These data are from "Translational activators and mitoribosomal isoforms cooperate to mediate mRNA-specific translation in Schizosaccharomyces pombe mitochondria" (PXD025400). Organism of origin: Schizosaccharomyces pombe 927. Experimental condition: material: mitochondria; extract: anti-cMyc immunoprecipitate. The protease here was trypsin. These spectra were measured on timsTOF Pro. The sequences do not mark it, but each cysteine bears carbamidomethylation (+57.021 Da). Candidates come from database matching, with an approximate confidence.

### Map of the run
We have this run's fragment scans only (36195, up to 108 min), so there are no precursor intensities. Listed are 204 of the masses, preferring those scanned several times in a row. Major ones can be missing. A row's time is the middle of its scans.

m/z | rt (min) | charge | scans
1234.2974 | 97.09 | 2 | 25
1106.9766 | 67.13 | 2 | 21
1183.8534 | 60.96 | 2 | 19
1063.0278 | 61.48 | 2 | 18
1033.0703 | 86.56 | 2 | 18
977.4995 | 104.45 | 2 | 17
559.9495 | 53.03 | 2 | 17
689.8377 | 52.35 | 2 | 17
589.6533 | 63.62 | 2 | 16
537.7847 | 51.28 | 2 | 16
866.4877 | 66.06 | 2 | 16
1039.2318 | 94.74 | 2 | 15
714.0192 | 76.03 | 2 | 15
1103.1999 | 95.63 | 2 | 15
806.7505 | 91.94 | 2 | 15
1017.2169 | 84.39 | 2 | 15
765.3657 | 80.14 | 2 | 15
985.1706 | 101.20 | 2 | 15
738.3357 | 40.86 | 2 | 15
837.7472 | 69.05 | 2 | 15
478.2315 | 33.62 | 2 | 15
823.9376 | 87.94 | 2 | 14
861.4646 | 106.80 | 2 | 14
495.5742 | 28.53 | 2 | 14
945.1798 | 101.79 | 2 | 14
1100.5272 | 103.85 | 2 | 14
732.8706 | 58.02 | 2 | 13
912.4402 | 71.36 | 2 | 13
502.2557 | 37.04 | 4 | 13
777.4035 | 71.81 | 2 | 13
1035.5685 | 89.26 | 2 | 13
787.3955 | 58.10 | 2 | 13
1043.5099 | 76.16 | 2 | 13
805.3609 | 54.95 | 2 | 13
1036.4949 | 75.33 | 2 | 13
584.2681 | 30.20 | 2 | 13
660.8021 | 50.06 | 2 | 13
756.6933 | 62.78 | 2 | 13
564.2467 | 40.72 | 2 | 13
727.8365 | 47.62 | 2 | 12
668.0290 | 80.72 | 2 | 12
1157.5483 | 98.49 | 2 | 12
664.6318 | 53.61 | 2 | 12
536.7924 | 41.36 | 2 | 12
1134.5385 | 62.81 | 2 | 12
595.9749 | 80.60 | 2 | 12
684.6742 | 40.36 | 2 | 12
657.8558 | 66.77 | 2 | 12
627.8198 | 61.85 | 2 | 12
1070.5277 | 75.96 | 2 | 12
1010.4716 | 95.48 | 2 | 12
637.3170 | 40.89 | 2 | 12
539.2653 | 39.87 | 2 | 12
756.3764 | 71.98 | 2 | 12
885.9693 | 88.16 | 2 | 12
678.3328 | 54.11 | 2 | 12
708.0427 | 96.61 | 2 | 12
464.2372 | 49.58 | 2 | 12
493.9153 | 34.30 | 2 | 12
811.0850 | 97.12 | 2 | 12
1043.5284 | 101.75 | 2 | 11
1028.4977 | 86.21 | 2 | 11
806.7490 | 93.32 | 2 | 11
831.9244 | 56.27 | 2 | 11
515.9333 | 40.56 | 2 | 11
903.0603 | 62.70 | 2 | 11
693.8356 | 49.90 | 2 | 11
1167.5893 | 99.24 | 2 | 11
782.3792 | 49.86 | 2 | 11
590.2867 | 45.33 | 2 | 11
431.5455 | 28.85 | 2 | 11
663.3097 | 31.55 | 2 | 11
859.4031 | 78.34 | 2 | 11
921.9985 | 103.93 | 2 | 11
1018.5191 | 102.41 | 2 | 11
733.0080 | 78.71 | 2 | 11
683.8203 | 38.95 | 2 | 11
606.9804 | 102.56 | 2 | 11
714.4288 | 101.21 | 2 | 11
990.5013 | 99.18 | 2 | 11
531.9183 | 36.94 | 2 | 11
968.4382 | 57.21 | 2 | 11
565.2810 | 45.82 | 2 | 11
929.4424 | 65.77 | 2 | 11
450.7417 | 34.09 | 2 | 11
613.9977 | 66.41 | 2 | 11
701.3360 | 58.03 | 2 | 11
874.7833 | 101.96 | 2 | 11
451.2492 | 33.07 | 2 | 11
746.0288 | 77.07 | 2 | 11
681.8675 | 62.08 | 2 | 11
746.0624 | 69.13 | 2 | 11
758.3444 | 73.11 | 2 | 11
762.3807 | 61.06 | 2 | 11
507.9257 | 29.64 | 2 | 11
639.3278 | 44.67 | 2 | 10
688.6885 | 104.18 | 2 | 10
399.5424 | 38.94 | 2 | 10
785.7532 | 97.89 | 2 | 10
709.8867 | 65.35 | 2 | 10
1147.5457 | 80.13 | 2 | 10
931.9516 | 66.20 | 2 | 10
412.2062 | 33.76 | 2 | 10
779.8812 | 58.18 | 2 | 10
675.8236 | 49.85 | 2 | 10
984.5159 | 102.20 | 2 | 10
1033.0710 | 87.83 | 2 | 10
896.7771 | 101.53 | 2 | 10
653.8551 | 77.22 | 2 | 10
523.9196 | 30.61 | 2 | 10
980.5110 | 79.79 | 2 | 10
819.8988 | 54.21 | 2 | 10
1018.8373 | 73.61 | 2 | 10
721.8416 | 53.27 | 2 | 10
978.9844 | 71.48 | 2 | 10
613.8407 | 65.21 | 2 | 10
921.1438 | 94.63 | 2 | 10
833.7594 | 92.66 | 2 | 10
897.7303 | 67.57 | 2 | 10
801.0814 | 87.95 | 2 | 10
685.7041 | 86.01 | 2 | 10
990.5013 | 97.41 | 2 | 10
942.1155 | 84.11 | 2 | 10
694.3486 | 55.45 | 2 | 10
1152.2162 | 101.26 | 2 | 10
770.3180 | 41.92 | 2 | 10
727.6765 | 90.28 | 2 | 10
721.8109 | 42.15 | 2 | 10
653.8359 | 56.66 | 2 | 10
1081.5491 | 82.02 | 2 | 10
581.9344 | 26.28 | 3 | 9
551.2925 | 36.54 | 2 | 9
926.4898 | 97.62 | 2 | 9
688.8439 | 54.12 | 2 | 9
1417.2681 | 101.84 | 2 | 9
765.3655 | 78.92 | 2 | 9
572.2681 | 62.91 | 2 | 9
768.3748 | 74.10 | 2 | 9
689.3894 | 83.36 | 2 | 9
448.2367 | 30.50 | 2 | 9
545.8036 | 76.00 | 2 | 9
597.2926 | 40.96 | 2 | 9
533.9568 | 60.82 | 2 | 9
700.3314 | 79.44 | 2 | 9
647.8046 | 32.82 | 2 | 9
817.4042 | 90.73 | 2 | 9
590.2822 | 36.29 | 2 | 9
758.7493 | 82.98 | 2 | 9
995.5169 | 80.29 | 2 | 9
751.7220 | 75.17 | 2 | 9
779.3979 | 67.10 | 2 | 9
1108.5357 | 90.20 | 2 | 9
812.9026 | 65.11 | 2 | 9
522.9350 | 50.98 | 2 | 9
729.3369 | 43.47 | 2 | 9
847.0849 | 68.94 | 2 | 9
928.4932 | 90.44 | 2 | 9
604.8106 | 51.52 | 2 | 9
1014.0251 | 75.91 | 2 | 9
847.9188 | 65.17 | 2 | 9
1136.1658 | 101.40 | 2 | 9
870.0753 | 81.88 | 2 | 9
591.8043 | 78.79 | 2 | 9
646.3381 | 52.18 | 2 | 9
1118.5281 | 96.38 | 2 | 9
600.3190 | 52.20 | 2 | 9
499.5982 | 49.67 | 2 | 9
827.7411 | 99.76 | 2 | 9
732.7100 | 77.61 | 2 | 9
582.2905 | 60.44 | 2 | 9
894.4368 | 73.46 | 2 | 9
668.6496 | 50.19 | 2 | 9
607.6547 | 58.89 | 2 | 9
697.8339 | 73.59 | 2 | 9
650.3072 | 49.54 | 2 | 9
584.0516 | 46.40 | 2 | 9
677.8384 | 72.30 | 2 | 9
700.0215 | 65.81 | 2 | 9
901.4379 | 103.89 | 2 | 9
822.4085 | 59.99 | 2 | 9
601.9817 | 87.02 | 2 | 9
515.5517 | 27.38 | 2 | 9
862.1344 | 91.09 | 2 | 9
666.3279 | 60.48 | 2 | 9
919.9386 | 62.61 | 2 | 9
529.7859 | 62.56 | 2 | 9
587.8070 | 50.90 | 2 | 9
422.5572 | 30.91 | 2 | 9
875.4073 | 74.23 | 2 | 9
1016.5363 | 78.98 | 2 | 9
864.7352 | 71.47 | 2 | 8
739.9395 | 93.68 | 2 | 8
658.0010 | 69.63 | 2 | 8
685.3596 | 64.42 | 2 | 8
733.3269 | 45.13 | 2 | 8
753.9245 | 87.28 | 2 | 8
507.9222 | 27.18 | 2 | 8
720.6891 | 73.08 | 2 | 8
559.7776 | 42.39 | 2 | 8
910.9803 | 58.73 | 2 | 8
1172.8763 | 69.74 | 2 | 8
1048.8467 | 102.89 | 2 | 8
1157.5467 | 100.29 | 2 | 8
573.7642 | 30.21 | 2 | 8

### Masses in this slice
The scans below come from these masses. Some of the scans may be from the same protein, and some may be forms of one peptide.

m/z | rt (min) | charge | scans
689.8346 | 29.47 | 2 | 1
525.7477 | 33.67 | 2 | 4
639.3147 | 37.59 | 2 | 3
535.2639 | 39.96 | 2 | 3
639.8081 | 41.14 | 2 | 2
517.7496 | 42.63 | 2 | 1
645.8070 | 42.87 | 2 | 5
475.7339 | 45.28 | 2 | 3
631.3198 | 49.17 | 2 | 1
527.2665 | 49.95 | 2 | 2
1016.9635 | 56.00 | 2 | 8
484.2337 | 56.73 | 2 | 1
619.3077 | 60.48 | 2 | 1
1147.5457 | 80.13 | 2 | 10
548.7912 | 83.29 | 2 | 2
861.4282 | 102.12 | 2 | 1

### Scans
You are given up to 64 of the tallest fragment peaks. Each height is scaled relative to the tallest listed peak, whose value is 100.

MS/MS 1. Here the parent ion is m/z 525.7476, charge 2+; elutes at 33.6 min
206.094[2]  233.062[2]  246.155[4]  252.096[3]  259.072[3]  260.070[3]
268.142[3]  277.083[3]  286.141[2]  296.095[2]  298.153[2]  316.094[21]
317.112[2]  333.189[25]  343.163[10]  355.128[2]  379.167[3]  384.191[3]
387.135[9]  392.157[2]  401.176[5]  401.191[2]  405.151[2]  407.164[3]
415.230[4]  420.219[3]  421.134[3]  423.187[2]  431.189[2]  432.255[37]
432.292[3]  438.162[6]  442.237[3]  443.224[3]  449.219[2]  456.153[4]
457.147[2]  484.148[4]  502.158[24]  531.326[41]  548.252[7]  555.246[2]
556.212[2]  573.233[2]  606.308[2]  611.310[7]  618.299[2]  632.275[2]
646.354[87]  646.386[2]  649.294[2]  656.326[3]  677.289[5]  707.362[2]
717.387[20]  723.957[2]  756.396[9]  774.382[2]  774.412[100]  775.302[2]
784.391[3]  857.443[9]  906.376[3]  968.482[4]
Interpretation: EM[Oxidation]GADVVSAR (99%)
Source protein: Uncharacterized protein C12B10.02c (SPAC12B10.02c, Q10436)
Explained peaks: 774.412 = y8, 646.354 = y6, 531.326 = y5, 432.255 = y4, 333.189 = y3, 502.158 = b5-H2O, 316.094 = b3-H2O, 717.387 = y7, 343.163 = internal-GADV, 387.135 = b4-H2O, 857.443 = y9-CH4SO, 756.396 = y8-H2O, 246.155 = y2, 415.230 = y4-NH3, 259.072 = b2-H2O, 277.083 = b2, 555.246 = b6-CH4SO, 405.151 = b4, 286.141 = internal-ADV

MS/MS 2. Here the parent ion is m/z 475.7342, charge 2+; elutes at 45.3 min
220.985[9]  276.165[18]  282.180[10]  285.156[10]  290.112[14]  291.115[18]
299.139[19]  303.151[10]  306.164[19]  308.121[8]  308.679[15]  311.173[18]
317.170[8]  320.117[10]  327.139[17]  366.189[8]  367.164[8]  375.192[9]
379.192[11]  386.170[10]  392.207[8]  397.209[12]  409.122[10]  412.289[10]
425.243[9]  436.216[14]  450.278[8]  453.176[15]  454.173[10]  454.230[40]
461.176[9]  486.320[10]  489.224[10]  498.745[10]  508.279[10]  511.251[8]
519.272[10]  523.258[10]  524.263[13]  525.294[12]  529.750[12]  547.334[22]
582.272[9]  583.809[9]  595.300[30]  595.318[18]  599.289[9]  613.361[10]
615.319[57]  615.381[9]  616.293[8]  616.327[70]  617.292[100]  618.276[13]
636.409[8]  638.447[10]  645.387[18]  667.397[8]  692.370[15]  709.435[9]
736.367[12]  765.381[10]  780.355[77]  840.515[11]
Interpretation: GLYYGSYK (99%)
Source protein: Cytochrome b (cob, P05501)
Explained peaks: 617.292 = y5, 780.355 = y6, 454.230 = y4, 290.112 = internal-YGS-H2O, 436.216 = y4-H2O, 397.209 = y3, 379.192 = y3-H2O, 599.289 = y5-H2O, 308.121 = internal-YGS

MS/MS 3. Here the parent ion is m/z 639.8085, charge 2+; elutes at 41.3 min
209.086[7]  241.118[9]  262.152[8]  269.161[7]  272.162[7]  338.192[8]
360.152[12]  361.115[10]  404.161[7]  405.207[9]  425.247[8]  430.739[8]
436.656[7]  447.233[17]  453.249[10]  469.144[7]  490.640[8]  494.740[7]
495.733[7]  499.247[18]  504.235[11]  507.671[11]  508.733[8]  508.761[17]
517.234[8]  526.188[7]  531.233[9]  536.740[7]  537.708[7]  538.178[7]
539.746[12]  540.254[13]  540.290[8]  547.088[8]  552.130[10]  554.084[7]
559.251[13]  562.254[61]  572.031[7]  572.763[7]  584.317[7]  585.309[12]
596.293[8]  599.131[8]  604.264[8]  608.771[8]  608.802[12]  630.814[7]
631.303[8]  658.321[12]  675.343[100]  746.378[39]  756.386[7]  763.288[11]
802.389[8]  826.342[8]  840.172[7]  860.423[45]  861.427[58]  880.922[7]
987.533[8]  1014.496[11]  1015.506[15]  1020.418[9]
Interpretation: SIAM[Oxidation]NALN[Deamidated]GQSR (99%)
Source protein: Uncharacterized protein C12B10.02c (SPAC12B10.02c, Q10436)
Explained peaks: 675.343 = y6, 562.254 = y5, 860.423 = y8, 746.378 = y7, 447.233 = y4, 539.746 = y10++, 658.321 = y6-NH3, 1014.496 = y10-CH4SO, 504.235 = y9++, 531.233 = y10-NH3++, 596.293 = y11++, 631.303 = prec-NH3++, 262.152 = y2, 604.264 = b6, 404.161 = internal-AM[Oxidation]NA, 630.814 = prec-H2O++, 272.162 = b3

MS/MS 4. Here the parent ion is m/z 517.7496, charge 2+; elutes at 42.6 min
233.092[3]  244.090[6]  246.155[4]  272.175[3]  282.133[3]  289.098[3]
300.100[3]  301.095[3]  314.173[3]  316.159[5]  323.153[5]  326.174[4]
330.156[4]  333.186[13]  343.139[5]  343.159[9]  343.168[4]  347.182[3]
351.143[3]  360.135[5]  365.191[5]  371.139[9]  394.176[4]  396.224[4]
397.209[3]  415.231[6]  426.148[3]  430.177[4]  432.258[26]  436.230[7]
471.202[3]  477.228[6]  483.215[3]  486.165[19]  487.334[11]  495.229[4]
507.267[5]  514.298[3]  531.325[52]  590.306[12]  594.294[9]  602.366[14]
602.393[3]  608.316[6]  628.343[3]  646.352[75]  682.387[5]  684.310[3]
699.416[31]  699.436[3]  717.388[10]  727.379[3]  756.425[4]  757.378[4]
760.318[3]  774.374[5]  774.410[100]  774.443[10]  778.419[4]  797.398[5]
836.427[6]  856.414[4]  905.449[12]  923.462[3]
Relative to scan 1, this peptide measures about 16.00 Da lighter. Recurring here: that scan's y2, y3, y4, y5, y6, y7 and y8.
Interpretation: EMGADVVSAR (99%)
Source protein: Uncharacterized protein C12B10.02c (SPAC12B10.02c, Q10436)
Explained peaks: 774.410 = y8, 646.352 = y6, 531.325 = y5, 432.258 = y4, 486.165 = b5-H2O, 333.186 = y3, 905.449 = y9, 717.388 = y7, 371.139 = b4-H2O, 343.159 = internal-GADV, 415.231 = y4-NH3, 316.159 = y3-NH3, 757.378 = y8-NH3, 246.155 = y2, 628.343 = y6-H2O, 300.100 = b3-H2O, 233.092 = a2, 514.298 = y5-NH3, 314.173 = internal-DVV

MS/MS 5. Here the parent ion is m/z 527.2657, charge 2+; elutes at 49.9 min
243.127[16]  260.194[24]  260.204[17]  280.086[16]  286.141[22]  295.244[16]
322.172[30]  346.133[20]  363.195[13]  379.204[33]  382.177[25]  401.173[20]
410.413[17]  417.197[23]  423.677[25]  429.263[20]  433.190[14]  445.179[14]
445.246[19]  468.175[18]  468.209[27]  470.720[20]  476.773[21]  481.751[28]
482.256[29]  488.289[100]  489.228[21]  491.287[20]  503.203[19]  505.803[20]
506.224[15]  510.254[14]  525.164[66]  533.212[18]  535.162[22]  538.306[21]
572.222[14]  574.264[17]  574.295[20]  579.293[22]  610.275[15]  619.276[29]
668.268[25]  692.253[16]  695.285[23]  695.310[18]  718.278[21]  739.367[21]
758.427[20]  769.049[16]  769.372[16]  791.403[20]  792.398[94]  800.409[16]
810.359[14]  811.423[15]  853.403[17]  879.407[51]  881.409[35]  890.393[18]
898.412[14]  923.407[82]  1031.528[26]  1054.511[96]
Interpretation: VYSTDPMLK (90%)
Source protein: Uncharacterized protein C12B10.02c (SPAC12B10.02c, Q10436)
Explained peaks: 488.289 = y4, 322.172 = a3, 260.194 = y2, 791.403 = y7

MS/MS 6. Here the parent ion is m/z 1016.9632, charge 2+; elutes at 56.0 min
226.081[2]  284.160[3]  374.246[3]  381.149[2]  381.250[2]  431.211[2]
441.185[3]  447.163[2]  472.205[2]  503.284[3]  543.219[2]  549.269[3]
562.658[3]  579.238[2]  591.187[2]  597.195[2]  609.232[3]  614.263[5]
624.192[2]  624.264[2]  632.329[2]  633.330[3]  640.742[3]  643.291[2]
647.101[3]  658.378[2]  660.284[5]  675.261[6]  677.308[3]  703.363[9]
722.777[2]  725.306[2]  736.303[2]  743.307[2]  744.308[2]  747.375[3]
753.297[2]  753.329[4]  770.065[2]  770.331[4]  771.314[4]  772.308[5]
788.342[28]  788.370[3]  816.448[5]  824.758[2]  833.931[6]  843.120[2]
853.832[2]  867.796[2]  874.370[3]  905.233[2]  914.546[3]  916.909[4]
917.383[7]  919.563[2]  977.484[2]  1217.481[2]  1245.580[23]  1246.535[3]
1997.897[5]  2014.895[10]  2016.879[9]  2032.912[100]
Interpretation: ISTEDNQPDGCLAEENLK (99%)
Source protein: Uncharacterized protein C12B10.02c (SPAC12B10.02c, Q10436)
Explained peaks: 2032.912 = prec, 788.342 = b7, 1245.580 = y11, 703.363 = y6, 660.284 = b6, 614.263 = internal-PDGCLA, 816.448 = y7, 771.314 = b7-NH3, 916.909 = y16++, 770.331 = b7-H2O, 503.284 = y4, 374.246 = y3, 284.160 = b3-H2O, 1217.481 = b11, 632.329 = y5, 431.211 = b4

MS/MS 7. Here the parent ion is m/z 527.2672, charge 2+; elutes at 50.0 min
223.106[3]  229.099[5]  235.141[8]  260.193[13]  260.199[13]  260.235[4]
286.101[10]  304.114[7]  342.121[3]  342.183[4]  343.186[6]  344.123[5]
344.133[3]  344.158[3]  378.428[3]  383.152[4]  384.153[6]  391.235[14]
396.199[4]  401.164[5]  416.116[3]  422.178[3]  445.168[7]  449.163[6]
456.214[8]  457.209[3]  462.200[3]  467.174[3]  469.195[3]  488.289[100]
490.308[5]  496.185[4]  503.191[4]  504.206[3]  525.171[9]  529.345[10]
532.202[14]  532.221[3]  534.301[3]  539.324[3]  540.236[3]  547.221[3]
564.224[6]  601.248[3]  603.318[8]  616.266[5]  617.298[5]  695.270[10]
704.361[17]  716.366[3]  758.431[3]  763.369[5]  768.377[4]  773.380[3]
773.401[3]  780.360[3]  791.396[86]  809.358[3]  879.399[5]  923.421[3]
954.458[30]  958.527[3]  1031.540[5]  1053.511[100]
The same precursor as scan 5 and at about the same time. The peaks in common include that scan's y2, y4 and y7.
Interpretation: VYSTDPMLK (99%)
Source protein: Uncharacterized protein C12B10.02c (SPAC12B10.02c, Q10436)
Explained peaks: 488.289 = y4, 791.396 = y7, 954.458 = y8, 704.361 = y6, 391.235 = y3, 260.199 = y2, 286.101 = internal-STD-H2O, 235.141 = a2, 603.318 = y5, 304.114 = internal-STD, 401.164 = internal-STDP, 229.099 = internal-PM, 396.199 = y7++, 342.183 = internal-PML, 467.174 = internal-YSTD, 457.209 = internal-DPML, 773.380 = y7-H2O

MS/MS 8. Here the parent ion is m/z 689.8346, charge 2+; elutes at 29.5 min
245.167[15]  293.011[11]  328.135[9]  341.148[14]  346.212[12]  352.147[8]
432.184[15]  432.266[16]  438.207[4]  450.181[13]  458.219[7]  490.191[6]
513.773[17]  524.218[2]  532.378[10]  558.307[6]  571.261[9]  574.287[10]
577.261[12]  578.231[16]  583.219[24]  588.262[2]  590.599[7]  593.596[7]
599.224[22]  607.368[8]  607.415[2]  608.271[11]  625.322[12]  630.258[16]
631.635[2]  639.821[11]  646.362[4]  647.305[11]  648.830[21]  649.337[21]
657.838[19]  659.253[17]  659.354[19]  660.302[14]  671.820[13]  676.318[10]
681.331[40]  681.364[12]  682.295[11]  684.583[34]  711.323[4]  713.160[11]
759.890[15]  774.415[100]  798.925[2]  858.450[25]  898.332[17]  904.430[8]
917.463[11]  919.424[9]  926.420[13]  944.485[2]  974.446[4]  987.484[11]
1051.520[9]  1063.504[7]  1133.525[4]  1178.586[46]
Relative to scan 1, this peptide measures about 328.17 Da heavier. Shared peaks include that scan's y4, y6 and y8.
Interpretation: EAKEM[Oxidation]GADVVSAR (99%)
Source protein: Uncharacterized protein C12B10.02c (SPAC12B10.02c, Q10436)
Explained peaks: 774.415 = y8, 1178.586 = y11, 681.331 = prec-NH3++, 657.838 = prec-CH4SO++, 432.266 = y4, 625.322 = y12++, 904.430 = y9-NH3, 458.219 = b4, 1133.525 = b11, 646.362 = y6

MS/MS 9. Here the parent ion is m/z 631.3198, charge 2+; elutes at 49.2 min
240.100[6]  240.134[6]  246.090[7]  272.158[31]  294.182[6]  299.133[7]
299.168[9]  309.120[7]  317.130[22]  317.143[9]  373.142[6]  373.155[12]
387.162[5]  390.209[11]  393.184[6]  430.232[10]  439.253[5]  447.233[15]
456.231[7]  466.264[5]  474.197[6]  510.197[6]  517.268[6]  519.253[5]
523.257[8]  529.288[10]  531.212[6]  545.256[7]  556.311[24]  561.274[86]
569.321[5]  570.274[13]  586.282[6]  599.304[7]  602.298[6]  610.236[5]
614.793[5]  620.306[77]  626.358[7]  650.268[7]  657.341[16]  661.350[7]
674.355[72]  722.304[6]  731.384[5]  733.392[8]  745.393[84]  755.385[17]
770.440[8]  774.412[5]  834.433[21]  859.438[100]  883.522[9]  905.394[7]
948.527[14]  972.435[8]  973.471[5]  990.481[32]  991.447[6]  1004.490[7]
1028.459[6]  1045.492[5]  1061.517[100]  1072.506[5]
Interpretation: SIAMNALNGQSR (99%)
Source protein: Uncharacterized protein C12B10.02c (SPAC12B10.02c, Q10436)
Explained peaks: 1061.517 = y10, 859.438 = y8, 561.274 = y5, 745.393 = y7, 674.355 = y6, 990.481 = y9, 272.158 = b3, 317.130 = internal-AMN, 657.341 = y6-NH3, 447.233 = y4, 570.274 = b6-H2O, 390.209 = y3, 246.090 = internal-MN, 387.162 = internal-NGQS

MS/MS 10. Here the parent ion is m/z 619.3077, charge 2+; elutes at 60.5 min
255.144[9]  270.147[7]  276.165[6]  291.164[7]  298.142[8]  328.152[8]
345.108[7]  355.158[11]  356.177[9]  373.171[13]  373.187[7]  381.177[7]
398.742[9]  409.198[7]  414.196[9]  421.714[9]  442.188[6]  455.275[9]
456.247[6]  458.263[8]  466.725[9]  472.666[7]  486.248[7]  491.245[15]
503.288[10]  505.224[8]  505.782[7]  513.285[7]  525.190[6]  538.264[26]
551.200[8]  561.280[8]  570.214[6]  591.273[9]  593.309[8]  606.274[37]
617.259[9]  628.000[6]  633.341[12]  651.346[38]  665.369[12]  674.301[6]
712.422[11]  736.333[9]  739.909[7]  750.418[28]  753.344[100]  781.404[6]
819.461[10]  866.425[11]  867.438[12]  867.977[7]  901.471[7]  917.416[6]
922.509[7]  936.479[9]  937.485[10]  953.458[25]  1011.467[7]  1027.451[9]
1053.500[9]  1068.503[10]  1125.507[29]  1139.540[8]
Interpretation: VSDGEVLFDTR (99%)
Source protein: Uncharacterized family 31 glucosidase C1039.11c (SPAC1039.11c, Q9URX4)
Explained peaks: 651.346 = y5, 750.418 = y6, 538.264 = y4, 633.341 = y5-H2O, 937.485 = y8 M+1, 936.479 = y8, 373.187 = y3-H2O, 276.165 = y2
Another precursor seems to contribute: IGDSLFDEAGSK/2 at m/z 619.80, with 291.164 = y3, 373.171 = b4, 491.245 = y5, 606.274 = y6, 753.344 = y7, 866.425 = y8, 953.458 = y9, 1125.507 = y11

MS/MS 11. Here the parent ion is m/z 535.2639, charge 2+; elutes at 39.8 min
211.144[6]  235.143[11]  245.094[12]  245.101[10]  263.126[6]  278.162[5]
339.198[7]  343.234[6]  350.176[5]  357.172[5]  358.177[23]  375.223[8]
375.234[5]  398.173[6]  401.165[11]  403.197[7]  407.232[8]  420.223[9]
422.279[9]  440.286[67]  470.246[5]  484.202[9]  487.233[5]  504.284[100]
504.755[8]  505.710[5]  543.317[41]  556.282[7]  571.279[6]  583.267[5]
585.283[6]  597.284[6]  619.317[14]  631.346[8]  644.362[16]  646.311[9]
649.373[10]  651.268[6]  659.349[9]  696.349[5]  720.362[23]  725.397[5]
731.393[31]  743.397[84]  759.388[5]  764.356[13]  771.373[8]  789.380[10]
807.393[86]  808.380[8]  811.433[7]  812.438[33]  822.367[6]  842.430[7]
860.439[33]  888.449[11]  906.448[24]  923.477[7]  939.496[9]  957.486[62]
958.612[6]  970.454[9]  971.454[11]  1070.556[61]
Relative to scan 7, the neutral mass is about 15.99 Da heavier. Shifted by that mass: that scan's y3 to 407.232, y4 to 504.284, y5 to 619.317, y6 to 720.362, y7 to 807.393.
Interpretation: VYSTDPM[Oxidation]LK (99%)
Source protein: Uncharacterized protein C12B10.02c (SPAC12B10.02c, Q10436)
Explained peaks: 504.284 = y4, 807.393 = y7, 743.397 = y7-CH4SO, 440.286 = y4-CH4SO, 720.362 = y6, 358.177 = internal-PM[Oxidation]L, 619.317 = y5, 401.165 = internal-STDP, 971.454 = y8 M+1, 235.143 = a2, 789.380 = y7-H2O, 970.454 = y8, 407.232 = y3, 343.234 = y3-CH4SO, 350.176 = b3
Another precursor seems to contribute: LPESTPAVEK/2 at m/z 535.79, with 211.144 = b2, 375.223 = y3, 543.317 = y5, 644.362 = y6, 731.393 = y7, 860.439 = y8, 957.486 = y9

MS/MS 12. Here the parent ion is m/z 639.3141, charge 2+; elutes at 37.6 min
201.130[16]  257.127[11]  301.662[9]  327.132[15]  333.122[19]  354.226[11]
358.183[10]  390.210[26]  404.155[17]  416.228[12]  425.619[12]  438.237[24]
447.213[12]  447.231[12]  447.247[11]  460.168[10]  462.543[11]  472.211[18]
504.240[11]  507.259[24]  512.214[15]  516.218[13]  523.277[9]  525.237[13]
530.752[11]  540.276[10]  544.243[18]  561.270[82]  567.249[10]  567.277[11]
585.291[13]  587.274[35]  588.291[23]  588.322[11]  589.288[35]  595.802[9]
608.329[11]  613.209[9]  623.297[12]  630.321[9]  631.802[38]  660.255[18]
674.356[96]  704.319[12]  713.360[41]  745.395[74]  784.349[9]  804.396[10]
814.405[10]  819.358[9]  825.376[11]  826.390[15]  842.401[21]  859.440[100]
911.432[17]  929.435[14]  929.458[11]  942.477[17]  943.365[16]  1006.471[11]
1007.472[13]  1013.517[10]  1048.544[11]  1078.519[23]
Compared with scan 3, this peptide measures about 0.99 Da lighter. The peaks in common include scan 3's y4. Shifted by that mass, divided by the ion's charge: that scan's y5 to 561.270, y6 to 674.356, y7 to 745.395, y8 to 859.440, y11++ to 595.802.
Interpretation: SIAM[Oxidation]NALNGQSR (99%)
Source protein: Uncharacterized protein C12B10.02c (SPAC12B10.02c, Q10436)
Explained peaks: 859.440 = y8, 674.356 = y6, 561.270 = y5, 745.395 = y7, 390.210 = y3, 842.401 = y8-NH3, 333.122 = internal-AM[Oxidation]N, 544.243 = y5-NH3, 942.477 = y9-CH4SO, 516.218 = b5-NH3, 1007.472 = y9 M+1, 447.231 = y4, 530.752 = y10-NH3++, 1006.471 = y9, 540.276 = b6-CH4SO, 1013.517 = y10-CH4SO, 630.321 = prec-H2O++, 595.802 = y11++

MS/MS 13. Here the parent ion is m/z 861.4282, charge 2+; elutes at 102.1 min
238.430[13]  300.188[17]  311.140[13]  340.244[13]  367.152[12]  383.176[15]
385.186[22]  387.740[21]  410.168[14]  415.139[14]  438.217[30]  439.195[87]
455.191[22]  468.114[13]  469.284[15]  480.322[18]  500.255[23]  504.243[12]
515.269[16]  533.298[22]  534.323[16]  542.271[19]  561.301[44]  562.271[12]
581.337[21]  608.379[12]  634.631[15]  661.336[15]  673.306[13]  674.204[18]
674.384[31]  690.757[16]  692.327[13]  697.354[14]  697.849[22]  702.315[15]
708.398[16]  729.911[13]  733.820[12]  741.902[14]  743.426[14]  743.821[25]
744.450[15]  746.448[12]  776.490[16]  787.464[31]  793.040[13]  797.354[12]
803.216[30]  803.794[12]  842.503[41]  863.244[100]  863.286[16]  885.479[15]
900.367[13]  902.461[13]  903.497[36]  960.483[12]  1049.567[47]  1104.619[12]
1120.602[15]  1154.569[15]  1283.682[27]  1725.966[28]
Interpretation: FYQYAFDLLDSALR (99%)
Source protein: Uncharacterized protein C12B10.02c (SPAC12B10.02c, Q10436)
Explained peaks: 439.195 = b3, 1049.567 = y9, 561.301 = y5, 787.464 = y7, 674.384 = y6, 1283.682 = y11, 697.849 = y12-NH3++, 455.191 = internal-YQY, 1120.602 = y10, 885.479 = y8-NH3, 697.354 = y12-H2O++, 673.306 = b5, 311.140 = b2

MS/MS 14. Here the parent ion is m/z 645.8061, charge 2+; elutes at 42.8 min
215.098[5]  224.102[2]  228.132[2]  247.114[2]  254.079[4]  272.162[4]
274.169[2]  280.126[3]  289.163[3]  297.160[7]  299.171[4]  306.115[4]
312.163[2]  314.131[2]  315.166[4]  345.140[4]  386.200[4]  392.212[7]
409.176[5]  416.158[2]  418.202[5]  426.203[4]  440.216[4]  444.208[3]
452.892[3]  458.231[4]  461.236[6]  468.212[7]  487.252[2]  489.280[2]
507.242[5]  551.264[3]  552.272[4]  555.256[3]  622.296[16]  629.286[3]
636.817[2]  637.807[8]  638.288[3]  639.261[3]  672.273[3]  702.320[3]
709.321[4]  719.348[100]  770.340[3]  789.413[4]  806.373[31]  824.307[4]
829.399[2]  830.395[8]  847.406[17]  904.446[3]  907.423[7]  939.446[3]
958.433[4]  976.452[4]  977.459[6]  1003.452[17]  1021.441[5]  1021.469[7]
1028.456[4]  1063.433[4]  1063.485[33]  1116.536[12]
Interpretation: NLSEQPGFENR (99%)
Source protein: Uncharacterized protein C12B10.02c (SPAC12B10.02c, Q10436)
Explained peaks: 719.348 = y6, 1063.485 = y9, 847.406 = y7, 622.296 = y5, 297.160 = b3-H2O, 418.202 = y3, 345.140 = internal-SEQ, 958.433 = y8-H2O, 315.166 = b3, 426.203 = b4-H2O, 709.321 = b7-NH3, 976.452 = y8, 702.320 = y6-NH3, 444.208 = b4, 289.163 = y2, 228.132 = b2, 829.399 = y7-H2O

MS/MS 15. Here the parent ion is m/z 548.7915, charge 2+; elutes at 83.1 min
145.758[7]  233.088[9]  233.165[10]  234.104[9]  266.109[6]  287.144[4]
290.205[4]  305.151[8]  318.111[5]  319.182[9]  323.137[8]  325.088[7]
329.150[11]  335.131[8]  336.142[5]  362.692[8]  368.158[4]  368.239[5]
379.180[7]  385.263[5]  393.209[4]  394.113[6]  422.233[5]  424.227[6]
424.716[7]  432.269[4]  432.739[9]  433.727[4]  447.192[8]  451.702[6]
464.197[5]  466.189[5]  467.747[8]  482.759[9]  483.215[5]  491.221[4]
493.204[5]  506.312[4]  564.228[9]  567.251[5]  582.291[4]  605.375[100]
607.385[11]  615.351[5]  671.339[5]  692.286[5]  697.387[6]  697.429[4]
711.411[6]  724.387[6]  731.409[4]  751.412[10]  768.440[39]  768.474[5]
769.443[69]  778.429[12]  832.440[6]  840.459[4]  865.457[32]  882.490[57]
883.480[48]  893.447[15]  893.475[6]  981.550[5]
Interpretation: DVNYGFLLR (99%)
Source protein: Cytochrome b (cob, P05501)
Explained peaks: 605.375 = y5, 882.490 = y7, 768.440 = y6, 865.457 = y7-NH3, 329.150 = b3, 751.412 = y6-NH3, 482.759 = y8-NH3++, 981.550 = y8, 368.158 = internal-YGF

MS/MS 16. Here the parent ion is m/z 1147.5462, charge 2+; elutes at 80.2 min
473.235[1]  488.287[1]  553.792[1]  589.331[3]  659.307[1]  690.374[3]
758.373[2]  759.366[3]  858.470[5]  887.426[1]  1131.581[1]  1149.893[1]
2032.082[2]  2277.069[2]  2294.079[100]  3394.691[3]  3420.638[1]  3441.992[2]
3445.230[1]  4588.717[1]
Interpretation: unknown

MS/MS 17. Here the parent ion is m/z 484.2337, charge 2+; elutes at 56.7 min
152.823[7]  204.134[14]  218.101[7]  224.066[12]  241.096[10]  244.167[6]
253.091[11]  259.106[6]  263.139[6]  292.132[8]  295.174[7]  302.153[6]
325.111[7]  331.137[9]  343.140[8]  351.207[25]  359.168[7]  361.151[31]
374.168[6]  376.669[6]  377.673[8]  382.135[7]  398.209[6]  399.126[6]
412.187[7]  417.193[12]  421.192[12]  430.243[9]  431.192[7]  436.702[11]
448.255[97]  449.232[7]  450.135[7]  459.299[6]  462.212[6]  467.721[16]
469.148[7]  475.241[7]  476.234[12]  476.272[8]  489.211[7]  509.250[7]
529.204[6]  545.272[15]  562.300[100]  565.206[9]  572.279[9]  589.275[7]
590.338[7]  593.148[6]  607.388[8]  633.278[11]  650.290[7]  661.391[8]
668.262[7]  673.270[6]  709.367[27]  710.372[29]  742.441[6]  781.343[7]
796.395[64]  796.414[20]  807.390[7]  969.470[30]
Interpretation: GNSFNPFGK (99%)
Source protein: Cytochrome b (cob, P05501)
Explained peaks: 562.300 = y5, 448.255 = y4, 796.395 = y7, 709.367 = y6, 351.207 = y3, 545.272 = y5-NH3, 204.134 = y2, 241.096 = b3-H2O, 430.243 = y4-H2O, 302.153 = internal-PFG, 259.106 = b3

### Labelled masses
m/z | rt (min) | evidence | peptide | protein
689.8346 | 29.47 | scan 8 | EAKEM[Oxidation]GADVVSAR | SPAC12B10.02c
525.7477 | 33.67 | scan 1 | EM[Oxidation]GADVVSAR | SPAC12B10.02c
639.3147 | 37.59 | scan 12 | SIAM[Oxidation]NALNGQSR | SPAC12B10.02c
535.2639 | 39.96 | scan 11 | VYSTDPM[Oxidation]LK | SPAC12B10.02c
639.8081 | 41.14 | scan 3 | SIAM[Oxidation]NALN[Deamidated]GQSR | SPAC12B10.02c
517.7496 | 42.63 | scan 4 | EMGADVVSAR | SPAC12B10.02c
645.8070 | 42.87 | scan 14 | NLSEQPGFENR | SPAC12B10.02c
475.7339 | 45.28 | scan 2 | GLYYGSYK | cob
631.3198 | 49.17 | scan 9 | SIAMNALNGQSR | SPAC12B10.02c
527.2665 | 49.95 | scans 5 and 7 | VYSTDPMLK | SPAC12B10.02c
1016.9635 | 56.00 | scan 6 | ISTEDNQPDGCLAEENLK | SPAC12B10.02c
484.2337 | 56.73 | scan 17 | GNSFNPFGK | cob
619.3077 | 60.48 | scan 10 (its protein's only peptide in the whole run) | VSDGEVLFDTR | SPAC1039.11c (rests on one peptide)
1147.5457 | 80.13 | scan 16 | unknown | -
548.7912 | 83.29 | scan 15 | DVNYGFLLR | cob
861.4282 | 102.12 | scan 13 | FYQYAFDLLDSALR | SPAC12B10.02c

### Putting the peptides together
- Scans 1, 3, 4, 5, 6, 7, 8, 9, 11, 12, 13 and 14: 7 peptides of Uncharacterized protein C12B10.02c (SPAC12B10.02c, Q10436). These scans cover residues 24-35, 99-116, 158-193 and 224-234 of its 235 residues.
- Scans 2, 15 and 17: 3 peptides of Cytochrome b (cob, P05501). These scans cover residues 71-79, 100-107 and 315-323 of its 387 residues.